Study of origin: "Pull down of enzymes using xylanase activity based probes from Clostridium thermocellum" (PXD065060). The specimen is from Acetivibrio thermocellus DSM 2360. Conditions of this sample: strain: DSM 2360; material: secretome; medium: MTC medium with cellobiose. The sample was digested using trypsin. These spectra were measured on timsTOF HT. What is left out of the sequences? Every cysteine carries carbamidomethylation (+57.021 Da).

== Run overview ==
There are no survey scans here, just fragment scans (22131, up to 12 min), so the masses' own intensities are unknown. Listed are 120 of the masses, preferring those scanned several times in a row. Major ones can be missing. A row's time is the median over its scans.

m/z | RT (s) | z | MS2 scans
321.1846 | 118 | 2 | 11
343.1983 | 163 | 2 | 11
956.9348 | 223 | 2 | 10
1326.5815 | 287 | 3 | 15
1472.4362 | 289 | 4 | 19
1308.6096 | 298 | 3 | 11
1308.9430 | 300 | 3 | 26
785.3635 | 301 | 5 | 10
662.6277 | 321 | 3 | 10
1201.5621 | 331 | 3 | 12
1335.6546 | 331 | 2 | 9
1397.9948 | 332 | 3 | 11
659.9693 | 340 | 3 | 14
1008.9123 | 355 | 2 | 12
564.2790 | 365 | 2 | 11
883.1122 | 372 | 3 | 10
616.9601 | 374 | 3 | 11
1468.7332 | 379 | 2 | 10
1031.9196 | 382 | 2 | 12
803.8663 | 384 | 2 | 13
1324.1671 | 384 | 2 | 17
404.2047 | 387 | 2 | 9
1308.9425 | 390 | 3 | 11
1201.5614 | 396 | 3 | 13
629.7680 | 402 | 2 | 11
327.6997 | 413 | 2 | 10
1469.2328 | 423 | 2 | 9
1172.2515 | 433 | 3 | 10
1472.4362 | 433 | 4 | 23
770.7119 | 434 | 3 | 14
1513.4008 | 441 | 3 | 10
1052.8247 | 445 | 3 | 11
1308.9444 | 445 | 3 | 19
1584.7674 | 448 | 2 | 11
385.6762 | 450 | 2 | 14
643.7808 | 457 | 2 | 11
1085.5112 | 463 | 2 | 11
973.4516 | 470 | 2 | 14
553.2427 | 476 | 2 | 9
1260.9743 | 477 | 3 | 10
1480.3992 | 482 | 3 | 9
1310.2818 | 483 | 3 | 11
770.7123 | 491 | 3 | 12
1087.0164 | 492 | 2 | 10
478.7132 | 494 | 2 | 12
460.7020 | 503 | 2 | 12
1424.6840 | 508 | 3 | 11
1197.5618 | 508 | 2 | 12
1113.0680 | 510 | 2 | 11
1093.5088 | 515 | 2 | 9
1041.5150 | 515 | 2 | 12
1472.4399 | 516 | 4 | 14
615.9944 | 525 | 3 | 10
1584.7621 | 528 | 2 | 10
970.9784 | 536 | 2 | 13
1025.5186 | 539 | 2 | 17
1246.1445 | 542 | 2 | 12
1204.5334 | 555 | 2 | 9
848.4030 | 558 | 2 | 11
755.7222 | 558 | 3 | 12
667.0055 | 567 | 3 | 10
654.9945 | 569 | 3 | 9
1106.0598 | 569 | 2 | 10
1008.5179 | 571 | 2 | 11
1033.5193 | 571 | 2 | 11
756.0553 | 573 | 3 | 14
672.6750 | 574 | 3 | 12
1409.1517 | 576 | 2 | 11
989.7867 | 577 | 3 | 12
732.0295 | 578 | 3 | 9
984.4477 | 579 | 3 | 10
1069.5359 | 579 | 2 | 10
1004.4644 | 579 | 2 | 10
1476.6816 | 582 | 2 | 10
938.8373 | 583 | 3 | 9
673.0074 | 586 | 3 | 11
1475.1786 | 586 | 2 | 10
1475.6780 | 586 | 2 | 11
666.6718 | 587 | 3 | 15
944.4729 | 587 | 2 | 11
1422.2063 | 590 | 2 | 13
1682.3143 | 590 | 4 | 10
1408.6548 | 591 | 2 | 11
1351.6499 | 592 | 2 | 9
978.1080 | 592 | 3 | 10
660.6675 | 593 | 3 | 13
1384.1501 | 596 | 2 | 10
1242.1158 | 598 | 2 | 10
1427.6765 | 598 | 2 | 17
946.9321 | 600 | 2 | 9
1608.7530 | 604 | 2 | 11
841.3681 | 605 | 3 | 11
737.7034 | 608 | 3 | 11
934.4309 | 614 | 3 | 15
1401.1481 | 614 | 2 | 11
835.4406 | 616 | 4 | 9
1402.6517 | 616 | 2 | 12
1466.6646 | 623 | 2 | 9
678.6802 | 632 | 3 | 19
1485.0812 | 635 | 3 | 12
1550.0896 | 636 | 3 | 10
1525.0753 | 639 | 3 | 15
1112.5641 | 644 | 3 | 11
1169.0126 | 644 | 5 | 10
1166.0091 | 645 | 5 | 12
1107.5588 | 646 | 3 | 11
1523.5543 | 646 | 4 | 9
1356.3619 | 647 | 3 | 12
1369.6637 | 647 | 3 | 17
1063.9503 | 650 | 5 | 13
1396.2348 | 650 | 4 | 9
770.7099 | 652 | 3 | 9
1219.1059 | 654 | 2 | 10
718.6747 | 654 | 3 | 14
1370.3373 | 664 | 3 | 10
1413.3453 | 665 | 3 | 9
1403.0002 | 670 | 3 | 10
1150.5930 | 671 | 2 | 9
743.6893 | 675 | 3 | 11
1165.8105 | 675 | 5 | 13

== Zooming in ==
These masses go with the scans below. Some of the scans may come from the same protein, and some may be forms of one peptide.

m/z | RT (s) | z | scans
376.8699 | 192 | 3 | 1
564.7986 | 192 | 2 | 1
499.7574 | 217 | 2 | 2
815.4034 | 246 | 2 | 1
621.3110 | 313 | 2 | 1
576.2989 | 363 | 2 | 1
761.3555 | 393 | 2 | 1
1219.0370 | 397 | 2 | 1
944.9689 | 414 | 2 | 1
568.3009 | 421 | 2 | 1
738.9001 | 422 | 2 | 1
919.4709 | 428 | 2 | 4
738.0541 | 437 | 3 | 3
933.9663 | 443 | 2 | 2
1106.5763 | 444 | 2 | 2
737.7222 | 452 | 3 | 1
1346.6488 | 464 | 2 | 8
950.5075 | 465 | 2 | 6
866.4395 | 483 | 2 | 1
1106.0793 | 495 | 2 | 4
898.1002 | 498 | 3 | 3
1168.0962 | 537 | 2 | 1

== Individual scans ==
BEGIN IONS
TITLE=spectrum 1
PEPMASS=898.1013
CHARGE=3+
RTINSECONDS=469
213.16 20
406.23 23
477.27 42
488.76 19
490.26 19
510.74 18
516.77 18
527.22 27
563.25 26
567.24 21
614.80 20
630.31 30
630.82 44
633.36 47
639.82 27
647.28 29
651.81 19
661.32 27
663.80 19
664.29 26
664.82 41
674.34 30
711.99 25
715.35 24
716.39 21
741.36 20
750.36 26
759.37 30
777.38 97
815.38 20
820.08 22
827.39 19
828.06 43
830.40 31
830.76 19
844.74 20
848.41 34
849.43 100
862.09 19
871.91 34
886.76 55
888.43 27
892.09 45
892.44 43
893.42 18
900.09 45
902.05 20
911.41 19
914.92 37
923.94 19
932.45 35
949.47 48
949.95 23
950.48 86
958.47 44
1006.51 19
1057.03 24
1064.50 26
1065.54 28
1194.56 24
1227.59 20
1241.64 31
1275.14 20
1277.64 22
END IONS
Best candidate: SGGPYTTIATNITSTNYTDTGVATGTK (prob. 99%)
Protein: Carbohydrate binding family 6 (Cthe_2193, A3DHG6)
Fragment annotation:
y9 849.43
b8 777.38
y10 950.48
b10 949.47
y7 633.36
prec-H2O+++ 892.09
y19++ 958.47
y5 477.27
y13++ 664.82
b9 848.41
b9-H2O 830.40
b8-H2O 759.37
b7 664.29
b6 563.25
y4 406.23
y19-NH3++ 949.95
b13 1277.64
y8-H2O 716.39
y12 1227.59

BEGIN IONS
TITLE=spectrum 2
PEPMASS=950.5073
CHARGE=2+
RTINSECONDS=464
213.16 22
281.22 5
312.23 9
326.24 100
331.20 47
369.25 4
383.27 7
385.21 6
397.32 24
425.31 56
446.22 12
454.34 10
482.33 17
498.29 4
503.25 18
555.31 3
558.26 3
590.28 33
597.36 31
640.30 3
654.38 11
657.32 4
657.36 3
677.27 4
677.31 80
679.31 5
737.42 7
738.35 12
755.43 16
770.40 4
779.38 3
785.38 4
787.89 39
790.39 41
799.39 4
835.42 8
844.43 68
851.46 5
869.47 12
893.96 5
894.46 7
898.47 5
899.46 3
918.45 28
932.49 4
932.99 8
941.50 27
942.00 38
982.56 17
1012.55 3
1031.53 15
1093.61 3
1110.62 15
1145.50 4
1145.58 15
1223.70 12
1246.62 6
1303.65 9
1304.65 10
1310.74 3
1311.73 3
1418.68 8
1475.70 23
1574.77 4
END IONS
Best candidate: IVLVGDGTNLQISSGDPSK (prob. 99%)
Protein: Carbohydrate binding family 6 (Cthe_2193, A3DHG6)
Fragment annotation:
b3 326.24
y7 677.31
y17++ 844.43
b4 425.31
y3 331.20
y8 790.39
y16++ 787.89
prec-NH3++ 942.00
y6 590.28
b6 597.36
y9 918.45
prec-H2O++ 941.50
a4 397.32
y15 1475.70
b2 213.16
y5 503.25
b10 982.56
b5 482.33
b8 755.43
y10 1031.53
y11 1145.58
b11 1110.62
y4 446.22
b12 1223.70
b9 869.47
y15++ 738.35
b7 654.38
a5 454.34
y13 isotope 1304.65
y13 1303.65
VLV internal 312.23
y17-H2O++ 835.42
y14 1418.68
y18++ isotope 894.46
b8-H2O 737.42
y12 1246.62
LVGD internal 385.21
b9-H2O 851.46
y18++ 893.96
y16 1574.77
VLVG internal 369.25
b13 isotope 1311.73
y16-NH3++ 779.38
b13 1310.74

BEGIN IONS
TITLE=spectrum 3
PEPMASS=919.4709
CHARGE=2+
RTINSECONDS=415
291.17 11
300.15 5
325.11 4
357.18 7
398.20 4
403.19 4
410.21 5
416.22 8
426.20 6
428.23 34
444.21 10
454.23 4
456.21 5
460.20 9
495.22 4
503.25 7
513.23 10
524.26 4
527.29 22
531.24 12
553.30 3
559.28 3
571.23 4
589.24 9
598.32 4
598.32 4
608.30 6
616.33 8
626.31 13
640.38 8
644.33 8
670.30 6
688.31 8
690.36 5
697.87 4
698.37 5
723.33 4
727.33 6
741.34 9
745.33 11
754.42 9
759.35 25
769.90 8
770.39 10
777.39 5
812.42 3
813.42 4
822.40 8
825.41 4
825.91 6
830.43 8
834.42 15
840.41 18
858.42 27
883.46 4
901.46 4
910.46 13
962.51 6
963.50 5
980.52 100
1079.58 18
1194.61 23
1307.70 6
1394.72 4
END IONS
Best candidate: IDASSGIISEYIPDTTR (prob. 55%) or something else (prob. 45%)
Protein: Ricin B lectin (Cthe_0661, A3DD67), if the peptide is right
Fragment annotation:
y10 1194.61
b7-H2O 626.31
prec-H2O++ 910.46
b6 531.24
b6-H2O 513.23
y14++ isotope 770.39
y14++ 769.90
b7 644.33
a6 503.25
y11 1307.70
b3 300.15
b5-H2O 456.21

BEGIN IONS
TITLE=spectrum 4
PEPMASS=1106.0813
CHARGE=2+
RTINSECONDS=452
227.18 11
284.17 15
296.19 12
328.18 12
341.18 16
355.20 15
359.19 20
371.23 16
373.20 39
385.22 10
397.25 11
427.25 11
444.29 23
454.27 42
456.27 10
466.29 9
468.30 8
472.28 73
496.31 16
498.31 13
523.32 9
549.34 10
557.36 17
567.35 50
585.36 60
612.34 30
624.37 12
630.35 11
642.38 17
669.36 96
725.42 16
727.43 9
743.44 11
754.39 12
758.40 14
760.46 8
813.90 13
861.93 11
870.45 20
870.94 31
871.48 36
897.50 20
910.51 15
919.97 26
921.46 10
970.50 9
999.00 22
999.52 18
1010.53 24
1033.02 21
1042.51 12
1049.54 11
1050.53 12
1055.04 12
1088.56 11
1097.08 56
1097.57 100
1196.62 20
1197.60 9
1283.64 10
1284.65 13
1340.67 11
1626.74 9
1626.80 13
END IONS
Best candidate: LTGTVIGTQGSWNNIGNTIHK (prob. 99%)
Protein: Carbohydrate binding family 6 (Cthe_2193, A3DHG6)
Fragment annotation:
prec-NH3++ 1097.57
y6 669.36
b5 472.28
b6 585.36
prec-H2O++ 1097.08
b6-H2O 567.35
b5-H2O 454.27
b4 373.20
b9 871.48
y16++ isotope 870.94
y5 612.34
y17++ 919.97
y9 1010.53
y19++ 999.00
b20++ 1033.02
y10 1196.62
TGTV internal 359.19
y16++ 870.45
b7 642.38
a6 557.36
b8-H2O 725.42
GTVI internal 371.23
b10-H2O 910.51
y2 284.17
b4-H2O 355.20
y4 498.31
y15 1626.80
y11 isotope 1284.65
y15++ 813.90
b7-H2O 624.37
b8 743.44
y16-NH3++ 861.93
y3 397.25
y20++ 1049.54
y12 1340.67
y11 1283.64
y18++ 970.50

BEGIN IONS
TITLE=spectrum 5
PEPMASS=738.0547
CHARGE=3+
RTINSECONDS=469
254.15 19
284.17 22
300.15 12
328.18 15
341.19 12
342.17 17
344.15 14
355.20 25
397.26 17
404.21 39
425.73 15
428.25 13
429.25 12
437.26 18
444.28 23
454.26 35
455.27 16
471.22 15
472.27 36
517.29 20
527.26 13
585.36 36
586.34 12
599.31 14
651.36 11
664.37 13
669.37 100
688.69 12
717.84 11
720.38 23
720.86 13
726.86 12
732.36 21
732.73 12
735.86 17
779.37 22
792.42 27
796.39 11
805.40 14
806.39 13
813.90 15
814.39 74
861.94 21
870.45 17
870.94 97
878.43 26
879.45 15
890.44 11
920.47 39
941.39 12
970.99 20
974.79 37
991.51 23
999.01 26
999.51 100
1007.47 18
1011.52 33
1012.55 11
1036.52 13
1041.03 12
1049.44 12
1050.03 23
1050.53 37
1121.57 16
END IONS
Compared with scan 4, the neutral mass is about 0.99 Da heavier. Recurring here: that scan's b5, b6, y2, y3 and y6. Shifted by that mass, divided by the ion's charge: that scan's y9 to 1011.52, y15++ to 814.39, y16++ to 870.94, y17++ to 920.47, y18++ to 970.99.
Best candidate: LTGTVIGTQGSWN[Deamidated]NIGNTIHK (prob. 60%) or LTGTVIGTQGSWNN[Deamidated]IGNTIHK (prob. 35%)
Protein: Carbohydrate binding family 6 (Cthe_2193, A3DHG6)
Fragment annotation, assuming the first:
y6 669.37
y19++ 999.51
y16++ 870.94
y15++ 814.39
y17++ 920.47
y20++ isotope 1050.53
b6 585.36
b5 472.27
b5-H2O 454.26
y9 1011.52
b4-H2O 355.20
y20++ 1050.03
a5 444.28
y2 284.17
prec-NH3+++ 732.36
y16-H2O++ 861.94
y18++ 970.99
b3-H2O 254.15
y3 397.26
y8-NH3 879.45
y15-H2O++ 805.40
y10++ 599.31
y20-H2O++ 1041.03
y13-NH3++ 726.86
y6-H2O 651.36

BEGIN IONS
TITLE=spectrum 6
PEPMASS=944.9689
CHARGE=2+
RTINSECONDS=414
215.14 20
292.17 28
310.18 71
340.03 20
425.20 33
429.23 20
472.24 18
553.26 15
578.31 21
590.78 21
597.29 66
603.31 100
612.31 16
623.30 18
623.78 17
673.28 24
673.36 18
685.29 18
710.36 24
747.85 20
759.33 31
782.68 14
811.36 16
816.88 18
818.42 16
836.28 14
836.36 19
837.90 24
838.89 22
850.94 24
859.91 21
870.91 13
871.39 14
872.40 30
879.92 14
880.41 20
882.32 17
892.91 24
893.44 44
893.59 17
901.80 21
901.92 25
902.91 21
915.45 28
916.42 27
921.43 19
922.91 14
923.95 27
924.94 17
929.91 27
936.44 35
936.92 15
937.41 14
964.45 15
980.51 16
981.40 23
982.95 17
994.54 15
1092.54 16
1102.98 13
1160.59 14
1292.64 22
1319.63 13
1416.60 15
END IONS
Best candidate: no confident match

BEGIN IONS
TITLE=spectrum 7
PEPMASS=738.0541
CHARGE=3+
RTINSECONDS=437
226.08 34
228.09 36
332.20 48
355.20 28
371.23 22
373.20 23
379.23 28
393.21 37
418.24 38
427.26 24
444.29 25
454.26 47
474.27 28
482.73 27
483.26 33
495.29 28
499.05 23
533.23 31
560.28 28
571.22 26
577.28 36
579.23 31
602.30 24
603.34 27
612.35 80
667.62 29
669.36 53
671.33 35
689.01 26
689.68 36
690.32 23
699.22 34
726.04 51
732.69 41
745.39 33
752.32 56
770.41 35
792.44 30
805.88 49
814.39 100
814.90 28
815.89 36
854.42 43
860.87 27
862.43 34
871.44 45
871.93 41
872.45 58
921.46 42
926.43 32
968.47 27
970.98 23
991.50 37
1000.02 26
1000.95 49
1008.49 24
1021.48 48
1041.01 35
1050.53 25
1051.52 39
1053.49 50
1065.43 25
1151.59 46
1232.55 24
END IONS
Best candidate: LTGTVIGTQGSWN[Deamidated]NIGNTIHK (prob. 45%) or LTGTVIGTQGSWNN[Deamidated]IGNTIHK (prob. 35%) or something else (prob. 20%)
Protein: Carbohydrate binding family 6 (Cthe_2193, A3DHG6), if the peptide is right
Fragment annotation, assuming the first:
y15++ 814.39
y5 612.35
y6 669.36
y15-NH3++ 805.88
b5-H2O 454.26
y12++ 671.33
y20-H2O++ 1041.01
y16-NH3++ 862.43
b4-H2O 355.20
y18++ 970.98
b4 373.20
GTVI internal 371.23

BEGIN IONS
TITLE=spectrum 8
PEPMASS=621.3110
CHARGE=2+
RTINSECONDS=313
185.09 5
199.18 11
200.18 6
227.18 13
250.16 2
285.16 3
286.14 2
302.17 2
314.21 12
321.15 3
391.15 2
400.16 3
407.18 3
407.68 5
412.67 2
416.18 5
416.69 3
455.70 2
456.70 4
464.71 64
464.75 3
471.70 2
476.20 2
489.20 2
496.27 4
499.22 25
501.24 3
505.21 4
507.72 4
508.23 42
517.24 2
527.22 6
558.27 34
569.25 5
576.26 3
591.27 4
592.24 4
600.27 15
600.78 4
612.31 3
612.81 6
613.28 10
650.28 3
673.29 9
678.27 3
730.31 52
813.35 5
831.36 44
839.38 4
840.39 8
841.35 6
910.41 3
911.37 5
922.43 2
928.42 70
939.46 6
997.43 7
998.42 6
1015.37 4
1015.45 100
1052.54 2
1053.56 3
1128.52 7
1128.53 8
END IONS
Best candidate: IISPTGDGYYR (prob. 99%)
Protein: Carbohydrate binding family 6 (Cthe_2193, A3DHG6)
Fragment annotation:
y9 1015.45
y8 928.42
y8++ 464.71
y6 730.31
y7 831.36
y9++ 508.23
y4 558.27
y9-H2O++ 499.22
b2 227.18
b3 314.21
a2 199.18
y5 673.29
y10 1128.53
y9-H2O 997.43
y9-NH3 998.42
y7-H2O 813.35
SP internal 185.09
y7++ 416.18
y3 501.24
y7-H2O++ 407.18
y2-NH3 321.15
prec-H2O++ 612.31
y8-H2O 910.41
y8-H2O++ 455.70
SPT internal 286.14

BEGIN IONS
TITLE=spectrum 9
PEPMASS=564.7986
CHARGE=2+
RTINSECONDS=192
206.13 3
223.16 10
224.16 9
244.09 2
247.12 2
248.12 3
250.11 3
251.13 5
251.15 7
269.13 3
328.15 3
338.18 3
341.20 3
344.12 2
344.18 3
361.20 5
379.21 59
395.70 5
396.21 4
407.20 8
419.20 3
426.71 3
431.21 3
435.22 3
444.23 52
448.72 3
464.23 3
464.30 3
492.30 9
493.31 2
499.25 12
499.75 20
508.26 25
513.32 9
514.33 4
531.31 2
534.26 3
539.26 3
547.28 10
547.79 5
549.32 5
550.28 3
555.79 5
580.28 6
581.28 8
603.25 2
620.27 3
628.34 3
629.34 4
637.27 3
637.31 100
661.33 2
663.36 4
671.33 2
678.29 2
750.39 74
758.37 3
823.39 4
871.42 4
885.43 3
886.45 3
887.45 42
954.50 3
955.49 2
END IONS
Best candidate: IQHIGGGQYR (prob. 99%)
Protein: Carbohydrate binding family 6 (Cthe_2193, A3DHG6)
Fragment annotation:
y6 637.31
y7 750.39
b3 379.21
y8++ 444.23
y8 887.45
y9++ 508.26
y9-NH3++ 499.75
b4 492.30
HI internal 251.15
y5 580.28
b3-H2O 361.20
prec-H2O++ 555.79
b5 549.32
b7 663.36
b8++ 396.21
y6-NH3 620.27
a4 464.30
y2 338.18
b5-H2O 531.31

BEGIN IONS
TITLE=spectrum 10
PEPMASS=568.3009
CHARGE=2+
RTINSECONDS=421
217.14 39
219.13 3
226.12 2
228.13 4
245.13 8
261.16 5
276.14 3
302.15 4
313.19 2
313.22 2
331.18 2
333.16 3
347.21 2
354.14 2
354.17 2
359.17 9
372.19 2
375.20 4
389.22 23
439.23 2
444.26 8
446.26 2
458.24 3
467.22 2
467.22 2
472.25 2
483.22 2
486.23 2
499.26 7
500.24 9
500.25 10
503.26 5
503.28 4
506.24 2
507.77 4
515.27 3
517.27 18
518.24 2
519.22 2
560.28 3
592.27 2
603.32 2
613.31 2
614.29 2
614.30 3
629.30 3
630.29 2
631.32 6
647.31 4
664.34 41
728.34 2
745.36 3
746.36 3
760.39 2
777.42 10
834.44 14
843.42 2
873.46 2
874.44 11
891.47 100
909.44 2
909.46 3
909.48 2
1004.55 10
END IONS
Best candidate: MIGGIFQGANK (prob. 99%)
Protein: Carbohydrate binding family 6 (Cthe_2193, A3DHG6)
Fragment annotation:
y9 891.47
y6 664.34
a2 217.14
y4 389.22
y5 517.27
y8 834.44
y9-NH3 874.44
y10 1004.55
y7 777.42
y5-NH3 500.25
b4 359.17
b2 245.13
a5 444.26
y2 261.16
y6-NH3 647.31
GGIF internal 375.20
IGG internal 228.13
b3 302.15
FQG internal 333.16
a4 331.18
y4-NH3 372.19
b5 472.25

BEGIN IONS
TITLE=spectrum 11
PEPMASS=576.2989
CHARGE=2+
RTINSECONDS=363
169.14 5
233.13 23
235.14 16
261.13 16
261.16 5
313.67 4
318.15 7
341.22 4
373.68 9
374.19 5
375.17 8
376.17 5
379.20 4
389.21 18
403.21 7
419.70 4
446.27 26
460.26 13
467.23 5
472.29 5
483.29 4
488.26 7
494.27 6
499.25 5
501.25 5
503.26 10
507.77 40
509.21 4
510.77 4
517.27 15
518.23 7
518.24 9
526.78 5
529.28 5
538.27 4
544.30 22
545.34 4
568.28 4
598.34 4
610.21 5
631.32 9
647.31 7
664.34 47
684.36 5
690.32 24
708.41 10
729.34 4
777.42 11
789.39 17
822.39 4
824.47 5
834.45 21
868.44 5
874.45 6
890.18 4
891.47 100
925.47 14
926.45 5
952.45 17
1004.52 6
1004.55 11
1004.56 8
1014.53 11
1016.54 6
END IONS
Compared with scan 10, this peptide measures about 16.00 Da heavier. Recurring here: scan 10's y2, y4, y5, y6, y7, y8, y9 and y10. Shifted by that mass: that scan's b2 to 261.13, b3 to 318.15, b4 to 375.17, b5 to 488.26.
Best candidate: M[Oxidation]IGGIFQGANK (prob. 99%)
Protein: Carbohydrate binding family 6 (Cthe_2193, A3DHG6)
Fragment annotation:
y9 891.47
y6 664.34
a2 233.13
prec-CH4SO++ 544.30
y8 834.45
y4 389.21
b2 261.13
y5 517.27
a5 460.26
y7 777.42
y10 1004.55
b4 375.17
b3 318.15
y6-NH3 647.31
b5 488.26
y10-NH3++ 494.27
y9-NH3 874.45
y2 261.16
IGGI internal 341.22

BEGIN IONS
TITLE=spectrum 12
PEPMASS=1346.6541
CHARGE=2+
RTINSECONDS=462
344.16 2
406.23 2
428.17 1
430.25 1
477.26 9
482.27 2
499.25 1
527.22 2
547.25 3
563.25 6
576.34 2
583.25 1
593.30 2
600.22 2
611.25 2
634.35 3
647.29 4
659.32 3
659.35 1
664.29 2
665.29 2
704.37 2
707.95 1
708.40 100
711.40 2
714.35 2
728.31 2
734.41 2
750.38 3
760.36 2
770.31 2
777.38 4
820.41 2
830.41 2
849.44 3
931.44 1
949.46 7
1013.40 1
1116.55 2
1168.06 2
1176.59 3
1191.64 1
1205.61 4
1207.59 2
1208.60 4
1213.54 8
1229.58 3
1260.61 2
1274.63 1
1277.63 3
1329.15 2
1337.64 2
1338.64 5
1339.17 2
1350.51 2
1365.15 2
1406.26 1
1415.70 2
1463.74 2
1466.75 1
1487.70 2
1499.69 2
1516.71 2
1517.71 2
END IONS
The same neutral mass as scan 1, at another charge and at about the same time. The peaks in common include scan 1's b6, b7, b8, b10, b13, y4, y5 and y9.
Best candidate: SGGPYTTIATNITSTNYTDTGVATGTK (prob. 90%)
Protein: Carbohydrate binding family 6 (Cthe_2193, A3DHG6)
Fragment annotation:
y5 477.26
b10 949.46
b6 563.25
b8 777.38
y9 849.44
b12 1176.59
b13 1277.63
b9-H2O 830.41
y4 406.23
y15-NH3 1499.69
prec-H2O++ 1337.64
y6 576.34
b13-NH3 1260.61
y15 isotope 1517.71
b7 664.29
y8 734.41
y15 1516.71
b10-H2O 931.44
y25++ 1274.63

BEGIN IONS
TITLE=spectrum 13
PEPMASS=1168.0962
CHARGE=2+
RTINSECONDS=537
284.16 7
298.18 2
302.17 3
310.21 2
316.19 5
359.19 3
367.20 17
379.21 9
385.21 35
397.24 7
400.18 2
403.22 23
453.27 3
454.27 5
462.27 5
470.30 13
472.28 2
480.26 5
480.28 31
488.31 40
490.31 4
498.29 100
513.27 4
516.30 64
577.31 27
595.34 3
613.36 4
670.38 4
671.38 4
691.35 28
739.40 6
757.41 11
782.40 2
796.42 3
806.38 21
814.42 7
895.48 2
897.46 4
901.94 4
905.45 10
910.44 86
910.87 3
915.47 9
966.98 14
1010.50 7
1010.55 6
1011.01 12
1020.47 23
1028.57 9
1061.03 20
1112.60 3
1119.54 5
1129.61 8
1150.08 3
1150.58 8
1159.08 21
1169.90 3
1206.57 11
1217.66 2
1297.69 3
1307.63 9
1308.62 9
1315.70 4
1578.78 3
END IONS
Best candidate: TITSLPGSGTLTSVDVDNPTGFR (prob. 99%)
Protein: Carbohydrate binding family 6 (Cthe_2193, A3DHG6)
Fragment annotation:
b5-H2O 498.29
y18++ 910.44
b5 516.30
a5 488.31
b4-H2O 385.21
y6 691.35
y5 577.31
b4 403.22
y9 1020.47
y7 806.38
prec-H2O++ 1159.08
y21++ 1061.03
y19++ 966.98
y20++ isotope 1011.01
y11 1206.57
b8 757.41
y8 905.45
b11 1028.57
y3 379.21
y12 isotope 1308.62
y12 1307.63
b10 915.47
b12 1129.61
y20++ 1010.50
ITS-H2O internal 284.16
b9 814.42
b8-H2O 739.40
b11-H2O 1010.55
y10 1119.54
b3 316.19
y4 480.26
y18-NH3++ 901.94
b6 613.36
b10-H2O 897.46
b7 670.38
PGSGTL internal 513.27
b14 1315.70
ITS internal 302.17
b9-H2O 796.42
b6-H2O 595.34
b14-H2O 1297.69
SGTL internal 359.19
y15 1578.78
PGSGT internal 400.18
b3-H2O 298.18

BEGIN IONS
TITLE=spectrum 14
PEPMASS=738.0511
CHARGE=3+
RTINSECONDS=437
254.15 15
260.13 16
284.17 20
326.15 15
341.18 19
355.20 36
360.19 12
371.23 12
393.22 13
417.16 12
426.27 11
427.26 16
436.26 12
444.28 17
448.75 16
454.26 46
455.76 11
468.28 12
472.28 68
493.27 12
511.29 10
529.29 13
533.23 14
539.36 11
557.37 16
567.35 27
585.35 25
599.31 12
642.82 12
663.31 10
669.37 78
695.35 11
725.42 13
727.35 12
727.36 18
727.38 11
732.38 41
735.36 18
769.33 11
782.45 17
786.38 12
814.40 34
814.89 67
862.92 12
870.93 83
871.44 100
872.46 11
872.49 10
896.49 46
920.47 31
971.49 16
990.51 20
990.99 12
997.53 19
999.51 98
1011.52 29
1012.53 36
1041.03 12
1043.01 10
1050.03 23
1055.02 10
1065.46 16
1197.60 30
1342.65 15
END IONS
Relative to scan 4, this peptide measures about 0.98 Da heavier. The peaks in common include scan 4's b5, b6, y2 and y6. Moved by the same mass, divided by the ion's charge: that scan's y9 to 1011.52, y10 to 1197.60, y15++ to 814.40, y16++ to 870.93, y17++ to 920.47.
Best candidate: LTGTVIGTQGSWN[Deamidated]NIGNTIHK (prob. 98%)
Protein: Carbohydrate binding family 6 (Cthe_2193, A3DHG6)
Fragment annotation:
y16++ isotope 871.44
y19++ 999.51
y16++ 870.93
y6 669.37
b5 472.28
b5-H2O 454.26
y8 896.49
prec-NH3+++ 732.38
b4-H2O 355.20
y9 isotope 1012.53
y15++ 814.40
y17++ 920.47
y10 1197.60
y9 1011.52
b6-H2O 567.35
b6 585.35
y20++ 1050.03
y19-H2O++ 990.51
y2 284.17
b11-H2O 997.53
y13++ 735.36
a5 444.28
y7 782.45
a6 557.37
TGT internal 260.13
y8++ 448.75
b3-H2O 254.15
b8-H2O 725.42
y10++ 599.31
y11++ 642.82
GTVI internal 371.23
y20-H2O++ 1041.03
y19-NH3++ 990.99

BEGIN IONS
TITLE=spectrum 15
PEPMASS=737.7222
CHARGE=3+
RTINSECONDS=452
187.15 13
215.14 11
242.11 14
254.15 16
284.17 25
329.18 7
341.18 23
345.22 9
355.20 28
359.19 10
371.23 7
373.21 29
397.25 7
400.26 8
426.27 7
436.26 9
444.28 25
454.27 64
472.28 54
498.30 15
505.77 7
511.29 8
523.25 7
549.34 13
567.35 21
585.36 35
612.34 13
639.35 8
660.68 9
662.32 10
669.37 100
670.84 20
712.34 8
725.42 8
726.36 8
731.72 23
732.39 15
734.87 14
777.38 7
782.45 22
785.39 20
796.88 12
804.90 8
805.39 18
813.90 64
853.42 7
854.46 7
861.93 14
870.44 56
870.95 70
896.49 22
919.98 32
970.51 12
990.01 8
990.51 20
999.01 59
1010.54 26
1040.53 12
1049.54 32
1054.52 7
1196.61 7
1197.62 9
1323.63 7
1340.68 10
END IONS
The same neutral mass as scan 4, at another charge and at about the same time. Recurring here: scan 4's y10, y12, y15++, y16++, y17++, y18++, y19++ and y20++.
Best candidate: LTGTVIGTQGSWNNIGNTIHK (prob. 99%)
Protein: Carbohydrate binding family 6 (Cthe_2193, A3DHG6)
Fragment annotation:
y6 669.37
y16++ isotope 870.95
b5-H2O 454.27
y15++ 813.90
y19++ 999.01
y16++ 870.44
b5 472.28
b6 585.36
y17++ 919.98
y20++ 1049.54
b4 373.21
b4-H2O 355.20
y9 1010.54
y2 284.17
a5 444.28
prec-H2O+++ 731.72
y8 896.49
y7 782.45
b6-H2O 567.35
y14++ 785.39
y12++ 670.84
y19-NH3++ 990.51
y15-NH3++ 805.39
b3-H2O 254.15
y4 498.30
y16-NH3++ 861.93
y13++ 734.87
y5 612.34
a2 187.15
y20-H2O++ 1040.53
y18++ 970.51
b2 215.14
TGTV internal 359.19
y12-NH3++ 662.32
y12 1340.68
y10 isotope 1197.62
a4 345.22
b8-H2O 725.42
y15-H2O++ 804.90
y19-H2O++ 990.01
GTVI internal 371.23
y3 397.25
NTI internal 329.18
y10 1196.61
y9++ 505.77
b9-NH3 854.46

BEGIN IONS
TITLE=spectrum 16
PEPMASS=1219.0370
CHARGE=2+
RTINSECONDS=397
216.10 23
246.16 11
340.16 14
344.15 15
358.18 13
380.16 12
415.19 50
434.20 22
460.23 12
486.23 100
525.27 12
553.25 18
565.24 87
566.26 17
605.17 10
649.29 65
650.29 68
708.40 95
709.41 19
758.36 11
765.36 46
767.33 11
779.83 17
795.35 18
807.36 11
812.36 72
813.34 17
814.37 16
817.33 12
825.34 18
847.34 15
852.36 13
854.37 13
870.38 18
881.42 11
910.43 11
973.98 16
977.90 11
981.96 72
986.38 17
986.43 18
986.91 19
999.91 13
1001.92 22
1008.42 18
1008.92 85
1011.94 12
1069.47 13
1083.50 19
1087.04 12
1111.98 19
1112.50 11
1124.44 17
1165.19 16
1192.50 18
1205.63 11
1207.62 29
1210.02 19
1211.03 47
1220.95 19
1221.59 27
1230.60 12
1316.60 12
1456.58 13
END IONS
Best candidate: SQQAAYYGLTTEDEDSLSDDTK (prob. 70%) or something else (prob. 30%)
Protein: PpiC-type peptidyl-prolyl cis-trans isomerase (Cthe_0555, A3DCW2), if the peptide is right
Fragment annotation:
b5 486.23
y5 565.24
b7 812.36
b6 649.29
b4 415.19
y7 765.36
b2 216.10
QAAY internal 434.20
b10 1083.50
prec-H2O++ 1210.02
b7-NH3 795.35
y15++ 813.34
y10 1124.44
b3 344.15
b8-NH3 852.36
y18++ 1011.94

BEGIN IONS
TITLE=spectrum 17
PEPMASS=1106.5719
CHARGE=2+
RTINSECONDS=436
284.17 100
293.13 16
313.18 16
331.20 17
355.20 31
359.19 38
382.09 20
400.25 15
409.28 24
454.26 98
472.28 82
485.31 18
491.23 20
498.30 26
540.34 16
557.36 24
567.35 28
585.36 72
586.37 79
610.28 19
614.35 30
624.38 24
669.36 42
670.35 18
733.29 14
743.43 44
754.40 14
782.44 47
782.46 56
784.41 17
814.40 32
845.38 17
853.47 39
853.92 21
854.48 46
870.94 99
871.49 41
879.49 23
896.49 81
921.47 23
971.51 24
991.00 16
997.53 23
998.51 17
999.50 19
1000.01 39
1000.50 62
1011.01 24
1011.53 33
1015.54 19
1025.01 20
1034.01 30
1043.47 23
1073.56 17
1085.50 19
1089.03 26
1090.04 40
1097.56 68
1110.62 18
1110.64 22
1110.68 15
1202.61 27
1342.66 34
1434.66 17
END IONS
The same neutral mass as scan 14, in a different charge state and at about the same time. Shared peaks include that scan's y2, y6, y7, y8, y9, y15++, y16++ and y19++.
Best candidate: LTGTVIGTQGSWN[Deamidated]NIGNTIHK (prob. 70%) or LTGTVIGTQGSWNN[Deamidated]IGNTIHK (prob. 25%)
Protein: Carbohydrate binding family 6 (Cthe_2193, A3DHG6)
Fragment annotation, assuming the first:
y2 284.17
y16++ 870.94
b5-H2O 454.26
b5 472.28
y8 896.49
b6 585.36
prec-H2O++ 1097.56
y7 782.46
b8 743.43
y6 669.36
b9 871.49
b9-H2O 853.47
TGTV internal 359.19
y9 1011.53
y15++ 814.40
b4-H2O 355.20
b6-H2O 567.35
y4 498.30
b7-H2O 624.38
b11-H2O 997.53
b20-NH3++ 1025.01
y19++ 999.50
b11 1015.54
b11-NH3 998.51
y19-NH3++ 991.00

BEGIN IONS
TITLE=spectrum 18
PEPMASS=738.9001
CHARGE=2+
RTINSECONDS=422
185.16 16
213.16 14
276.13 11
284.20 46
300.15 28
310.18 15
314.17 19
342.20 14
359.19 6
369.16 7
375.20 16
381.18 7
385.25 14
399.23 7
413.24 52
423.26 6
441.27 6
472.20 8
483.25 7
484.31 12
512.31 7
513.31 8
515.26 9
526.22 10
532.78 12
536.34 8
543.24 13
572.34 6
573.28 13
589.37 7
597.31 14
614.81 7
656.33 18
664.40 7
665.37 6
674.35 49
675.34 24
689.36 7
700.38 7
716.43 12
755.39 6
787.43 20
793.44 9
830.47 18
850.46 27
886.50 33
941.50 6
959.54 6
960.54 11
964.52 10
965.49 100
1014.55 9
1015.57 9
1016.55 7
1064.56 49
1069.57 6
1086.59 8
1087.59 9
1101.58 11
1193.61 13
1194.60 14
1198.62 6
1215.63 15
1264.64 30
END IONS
Best candidate: VIAEVN[Deamidated]GEQILYK (prob. 99%)
Protein: PpiC-type peptidyl-prolyl cis-trans isomerase (Cthe_0555, A3DCW2)
Fragment annotation:
y8 965.49
b4 413.24
y9 1064.56
b3 284.20
y11 1264.64
AEV internal 300.15
y7 850.46
IAE internal 314.17
a2 185.16
y2 310.18
y10 isotope 1194.60
a4 385.25
b2 213.16
y10++ 597.31
y10 1193.61
y9++ 532.78
a5 484.31
y6 793.44
y4 536.34
b5 512.31
y12++ 689.36
y5 664.40
y8++ 483.25
y3 423.26

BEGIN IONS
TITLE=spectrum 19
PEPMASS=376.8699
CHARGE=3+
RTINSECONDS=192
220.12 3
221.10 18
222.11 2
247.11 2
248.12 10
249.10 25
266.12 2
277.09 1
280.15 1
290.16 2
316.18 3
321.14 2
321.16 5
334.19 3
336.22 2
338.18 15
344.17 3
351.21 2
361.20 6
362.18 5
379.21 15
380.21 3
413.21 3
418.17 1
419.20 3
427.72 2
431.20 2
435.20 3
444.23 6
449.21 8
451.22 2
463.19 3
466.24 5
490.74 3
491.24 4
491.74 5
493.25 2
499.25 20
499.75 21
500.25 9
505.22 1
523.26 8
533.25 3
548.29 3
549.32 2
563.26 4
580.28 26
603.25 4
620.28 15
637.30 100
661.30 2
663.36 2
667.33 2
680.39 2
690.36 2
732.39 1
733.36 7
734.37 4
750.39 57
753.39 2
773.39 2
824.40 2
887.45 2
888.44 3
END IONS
Same neutral mass as scan 9, at another charge and at about the same time. Recurring here: scan 9's b5, b7, y2, y5, y6, y7, y8 and y8++.
Best candidate: IQHIGGGQYR (prob. 99%)
Protein: Carbohydrate binding family 6 (Cthe_2193, A3DHG6)
Fragment annotation:
y6 637.30
y7 750.39
y5 580.28
b3 379.21
y2 338.18
y6-NH3 620.28
y3-NH3 449.21
y4 523.26
y7-NH3 733.36
b3-H2O 361.20
y8++ 444.23
b3-NH3 362.18
y3 466.24
y2-NH3 321.16
y5-NH3 563.26
y8 887.45
QH internal 266.12
b5 549.32
b8-H2O 773.39
b7 663.36
a3 351.21

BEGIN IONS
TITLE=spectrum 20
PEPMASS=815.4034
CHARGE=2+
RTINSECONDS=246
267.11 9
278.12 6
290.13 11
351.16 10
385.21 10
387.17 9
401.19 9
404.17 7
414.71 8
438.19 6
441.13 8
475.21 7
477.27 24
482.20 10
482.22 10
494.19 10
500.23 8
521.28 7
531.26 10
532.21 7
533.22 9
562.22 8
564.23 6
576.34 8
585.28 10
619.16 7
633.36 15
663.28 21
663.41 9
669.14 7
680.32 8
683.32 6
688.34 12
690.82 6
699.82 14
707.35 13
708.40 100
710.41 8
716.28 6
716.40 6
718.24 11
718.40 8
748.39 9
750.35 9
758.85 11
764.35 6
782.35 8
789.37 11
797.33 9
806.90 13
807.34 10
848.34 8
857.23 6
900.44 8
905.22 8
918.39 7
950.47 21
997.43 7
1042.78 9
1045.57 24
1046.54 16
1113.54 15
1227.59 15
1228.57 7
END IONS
Against scan 1, the neutral mass is about 1062.49 Da lighter. Shared peaks include that scan's y5, y7, y10 and y12.
Best candidate: ITSTNYTDTGVATGTK (prob. 90%)
Protein: Carbohydrate binding family 6 (Cthe_2193, A3DHG6)
Fragment annotation:
y5 477.27
y10 950.47
y7 633.36
y12 1227.59
y11 1113.54
y14-NH3++ 699.82
prec-NH3++ 806.90
y15++ 758.85
TST internal 290.13
b4-H2O 385.21
NYTD internal 494.19
y15-NH3++ 750.35
b6 680.32
b5-NH3 500.23
y6 576.34
b9 997.43
y8-H2O 716.40
b7-NH3 764.35

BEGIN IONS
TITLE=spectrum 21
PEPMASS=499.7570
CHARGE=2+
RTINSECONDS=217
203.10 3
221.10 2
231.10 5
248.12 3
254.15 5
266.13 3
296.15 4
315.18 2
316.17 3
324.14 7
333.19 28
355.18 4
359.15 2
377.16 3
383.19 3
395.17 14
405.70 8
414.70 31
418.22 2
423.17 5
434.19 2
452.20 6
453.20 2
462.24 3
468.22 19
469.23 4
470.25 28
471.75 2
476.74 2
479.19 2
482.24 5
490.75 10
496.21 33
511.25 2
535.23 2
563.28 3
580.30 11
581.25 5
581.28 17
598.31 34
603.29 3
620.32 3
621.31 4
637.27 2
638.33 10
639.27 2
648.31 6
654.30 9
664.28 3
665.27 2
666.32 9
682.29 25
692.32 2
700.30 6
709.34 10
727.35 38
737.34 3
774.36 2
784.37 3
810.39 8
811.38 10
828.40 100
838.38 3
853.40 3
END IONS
Best candidate: GITEQHWK (prob. 99%)
Protein: Carbohydrate binding family 6 (Cthe_2193, A3DHG6)
Fragment annotation:
y6 828.40
y5 727.35
y4 598.31
TEQH internal 496.21
y6++ 414.70
y3 470.25
y2 333.19
y4-NH3 581.28
EQH internal 395.17
y4-H2O 580.30
prec-H2O++ 490.75
a6 638.33
y5-H2O 709.34
b6 666.32
y6-H2O 810.39
y6-H2O++ 405.70
HW internal 324.14
QHW internal 452.20
b6-H2O 648.31
TE internal 231.10
b3-H2O 254.15
EQHW internal 581.25
y5-H2O++ 355.18
HW-CO internal 296.15
b4-H2O 383.19
TE-CO internal 203.10
EQH-H2O internal 377.16
y2-NH3 316.17
QH internal 266.13
y7-H2O++ 462.24
y2-H2O 315.18
b5-H2O 511.25

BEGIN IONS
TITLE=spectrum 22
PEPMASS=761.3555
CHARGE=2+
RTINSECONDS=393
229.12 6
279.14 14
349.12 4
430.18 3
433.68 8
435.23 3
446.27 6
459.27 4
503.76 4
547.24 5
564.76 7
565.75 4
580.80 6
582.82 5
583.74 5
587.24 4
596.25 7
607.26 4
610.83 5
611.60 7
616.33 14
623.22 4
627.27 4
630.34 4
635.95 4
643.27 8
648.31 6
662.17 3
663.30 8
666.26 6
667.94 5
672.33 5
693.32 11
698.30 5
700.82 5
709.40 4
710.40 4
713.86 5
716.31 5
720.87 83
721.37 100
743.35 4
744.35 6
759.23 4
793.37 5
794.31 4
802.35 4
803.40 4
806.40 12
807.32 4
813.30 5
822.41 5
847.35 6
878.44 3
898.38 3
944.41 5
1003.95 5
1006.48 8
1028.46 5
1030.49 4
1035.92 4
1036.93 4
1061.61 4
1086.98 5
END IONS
Best candidate: LDEASEAIEEM[Oxidation]IR (prob. 90%)
Protein: PpiC-type peptidyl-prolyl cis-trans isomerase (Cthe_0555, A3DCW2)
Fragment annotation:
y6 806.40
y5 693.32
y8 1006.48
b2 229.12
b7 716.31
b7-H2O 698.30
y3 435.23

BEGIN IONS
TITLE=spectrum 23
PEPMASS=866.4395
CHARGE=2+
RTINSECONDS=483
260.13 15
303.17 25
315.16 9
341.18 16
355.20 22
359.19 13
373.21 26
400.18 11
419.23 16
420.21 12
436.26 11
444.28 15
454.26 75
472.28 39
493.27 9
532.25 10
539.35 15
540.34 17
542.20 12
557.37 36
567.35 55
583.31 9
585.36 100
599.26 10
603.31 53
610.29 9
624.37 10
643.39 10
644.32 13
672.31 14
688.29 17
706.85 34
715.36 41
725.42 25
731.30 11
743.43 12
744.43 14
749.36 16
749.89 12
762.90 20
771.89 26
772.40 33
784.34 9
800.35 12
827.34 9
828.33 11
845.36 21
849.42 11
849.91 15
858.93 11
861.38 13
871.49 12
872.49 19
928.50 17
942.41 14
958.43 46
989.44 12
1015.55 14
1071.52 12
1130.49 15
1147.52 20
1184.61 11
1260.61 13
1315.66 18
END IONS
Against scan 15, this peptide measures about 479.28 Da lighter. The peaks in common include that scan's b4, b5 and b6. Moved by the same mass: scan 15's y7 to 303.17 (y3 here), y12 to 861.38 (y8 here).
Best candidate: LTGTVIGTQGSWNNIGN (prob. 99%)
Protein: Carbohydrate binding family 6 (Cthe_2193, A3DHG6)
Fragment annotation:
b6 585.36
b5-H2O 454.26
b6-H2O 567.35
b5 472.28
a6 557.37
b4 373.21
b8-H2O 725.42
y3 303.17
b4-H2O 355.20
y11 1147.52
b13 1315.66
b10 928.50
y11-NH3 1130.49
a5 444.28
b11 1015.55
TGTV internal 359.19
y8 861.38
y12 1260.61
y9 989.44
b8 743.43
b9 871.49
y4-NH3 400.18
b12-NH3 1184.61
b7-H2O 624.37

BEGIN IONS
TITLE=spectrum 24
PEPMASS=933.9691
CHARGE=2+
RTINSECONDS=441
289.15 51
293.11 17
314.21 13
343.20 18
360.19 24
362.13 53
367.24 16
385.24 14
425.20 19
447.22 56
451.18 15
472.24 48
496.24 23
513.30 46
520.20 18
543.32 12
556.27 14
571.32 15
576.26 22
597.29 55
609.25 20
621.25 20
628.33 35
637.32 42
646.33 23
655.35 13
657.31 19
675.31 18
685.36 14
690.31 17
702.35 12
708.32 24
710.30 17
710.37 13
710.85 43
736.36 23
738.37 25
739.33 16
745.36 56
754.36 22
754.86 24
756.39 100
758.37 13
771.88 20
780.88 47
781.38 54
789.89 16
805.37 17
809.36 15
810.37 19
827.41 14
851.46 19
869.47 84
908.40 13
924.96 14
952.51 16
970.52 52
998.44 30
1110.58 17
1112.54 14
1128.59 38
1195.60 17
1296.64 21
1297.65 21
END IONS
Best candidate: TLQEVTGNNSIITADYK (prob. 99%)
Protein: Carbohydrate binding family 6 (Cthe_2193, A3DHG6)
Fragment annotation:
y5 597.29
b4 472.24
y14-NH3++ isotope 754.86
y4 496.24
y14-NH3++ 754.36
y12 isotope 1297.65
y12 1296.64
y3 425.20
b3 343.20
y11 1195.60
b5 571.32
prec-H2O++ 924.96
y6 710.37
a5 543.32

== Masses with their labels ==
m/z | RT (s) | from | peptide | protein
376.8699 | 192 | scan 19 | IQHIGGGQYR | Carbohydrate binding family 6 (A3DHG6)
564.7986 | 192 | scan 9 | IQHIGGGQYR | Carbohydrate binding family 6 (A3DHG6)
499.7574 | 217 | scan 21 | GITEQHWK | Carbohydrate binding family 6 (A3DHG6)
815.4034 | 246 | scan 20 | ITSTNYTDTGVATGTK | Carbohydrate binding family 6 (A3DHG6)
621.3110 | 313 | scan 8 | IISPTGDGYYR | Carbohydrate binding family 6 (A3DHG6)
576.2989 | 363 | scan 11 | M[Oxidation]IGGIFQGANK | Carbohydrate binding family 6 (A3DHG6)
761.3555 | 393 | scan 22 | LDEASEAIEEM[Oxidation]IR | PpiC-type peptidyl-prolyl cis-trans isomerase (A3DCW2)
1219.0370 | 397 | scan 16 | SQQAAYYGLTTEDEDSLSDDTK (uncertain) | PpiC-type peptidyl-prolyl cis-trans isomerase (A3DCW2), if the peptide is right
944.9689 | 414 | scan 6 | no label | -
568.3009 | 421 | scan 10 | MIGGIFQGANK | Carbohydrate binding family 6 (A3DHG6)
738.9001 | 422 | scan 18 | VIAEVN[Deamidated]GEQILYK | PpiC-type peptidyl-prolyl cis-trans isomerase (A3DCW2)
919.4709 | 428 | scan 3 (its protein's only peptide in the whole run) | IDASSGIISEYIPDTTR (uncertain) | Ricin B lectin (A3DD67), if the peptide is right (rests on one peptide)
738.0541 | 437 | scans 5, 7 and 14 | LTGTVIGTQGSWN[Deamidated]NIGNTIHK | Carbohydrate binding family 6 (A3DHG6)
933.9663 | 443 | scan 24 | TLQEVTGNNSIITADYK | Carbohydrate binding family 6 (A3DHG6)
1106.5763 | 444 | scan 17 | LTGTVIGTQGSWN[Deamidated]NIGNTIHK (site uncertain) | Carbohydrate binding family 6 (A3DHG6)
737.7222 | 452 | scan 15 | LTGTVIGTQGSWNNIGNTIHK | Carbohydrate binding family 6 (A3DHG6)
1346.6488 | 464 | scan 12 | SGGPYTTIATNITSTNYTDTGVATGTK | Carbohydrate binding family 6 (A3DHG6)
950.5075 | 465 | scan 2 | IVLVGDGTNLQISSGDPSK | Carbohydrate binding family 6 (A3DHG6)
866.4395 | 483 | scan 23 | LTGTVIGTQGSWNNIGN | Carbohydrate binding family 6 (A3DHG6)
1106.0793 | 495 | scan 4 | LTGTVIGTQGSWNNIGNTIHK | Carbohydrate binding family 6 (A3DHG6)
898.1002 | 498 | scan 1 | SGGPYTTIATNITSTNYTDTGVATGTK | Carbohydrate binding family 6 (A3DHG6)
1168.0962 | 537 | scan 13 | TITSLPGSGTLTSVDVDNPTGFR | Carbohydrate binding family 6 (A3DHG6)

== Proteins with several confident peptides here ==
- Scans 1, 2, 4, 5, 8, 9, 10, 11, 12, 13, 14, 15, 17, 19, 20, 21, 23 and 24: 11 peptides of Carbohydrate binding family 6 (Cthe_2193, A3DHG6). These scans cover residues 536-570, 601-630, 690-716, 743-763, 810-820 and 831-853 of its 948 residues. Scan 7 may belong here too.
- Scans 18 and 22: 2 peptides of PpiC-type peptidyl-prolyl cis-trans isomerase (Cthe_0555, A3DCW2). These scans cover residues 56-68 and 132-144 of its 413 residues. Scan 16 may belong here too.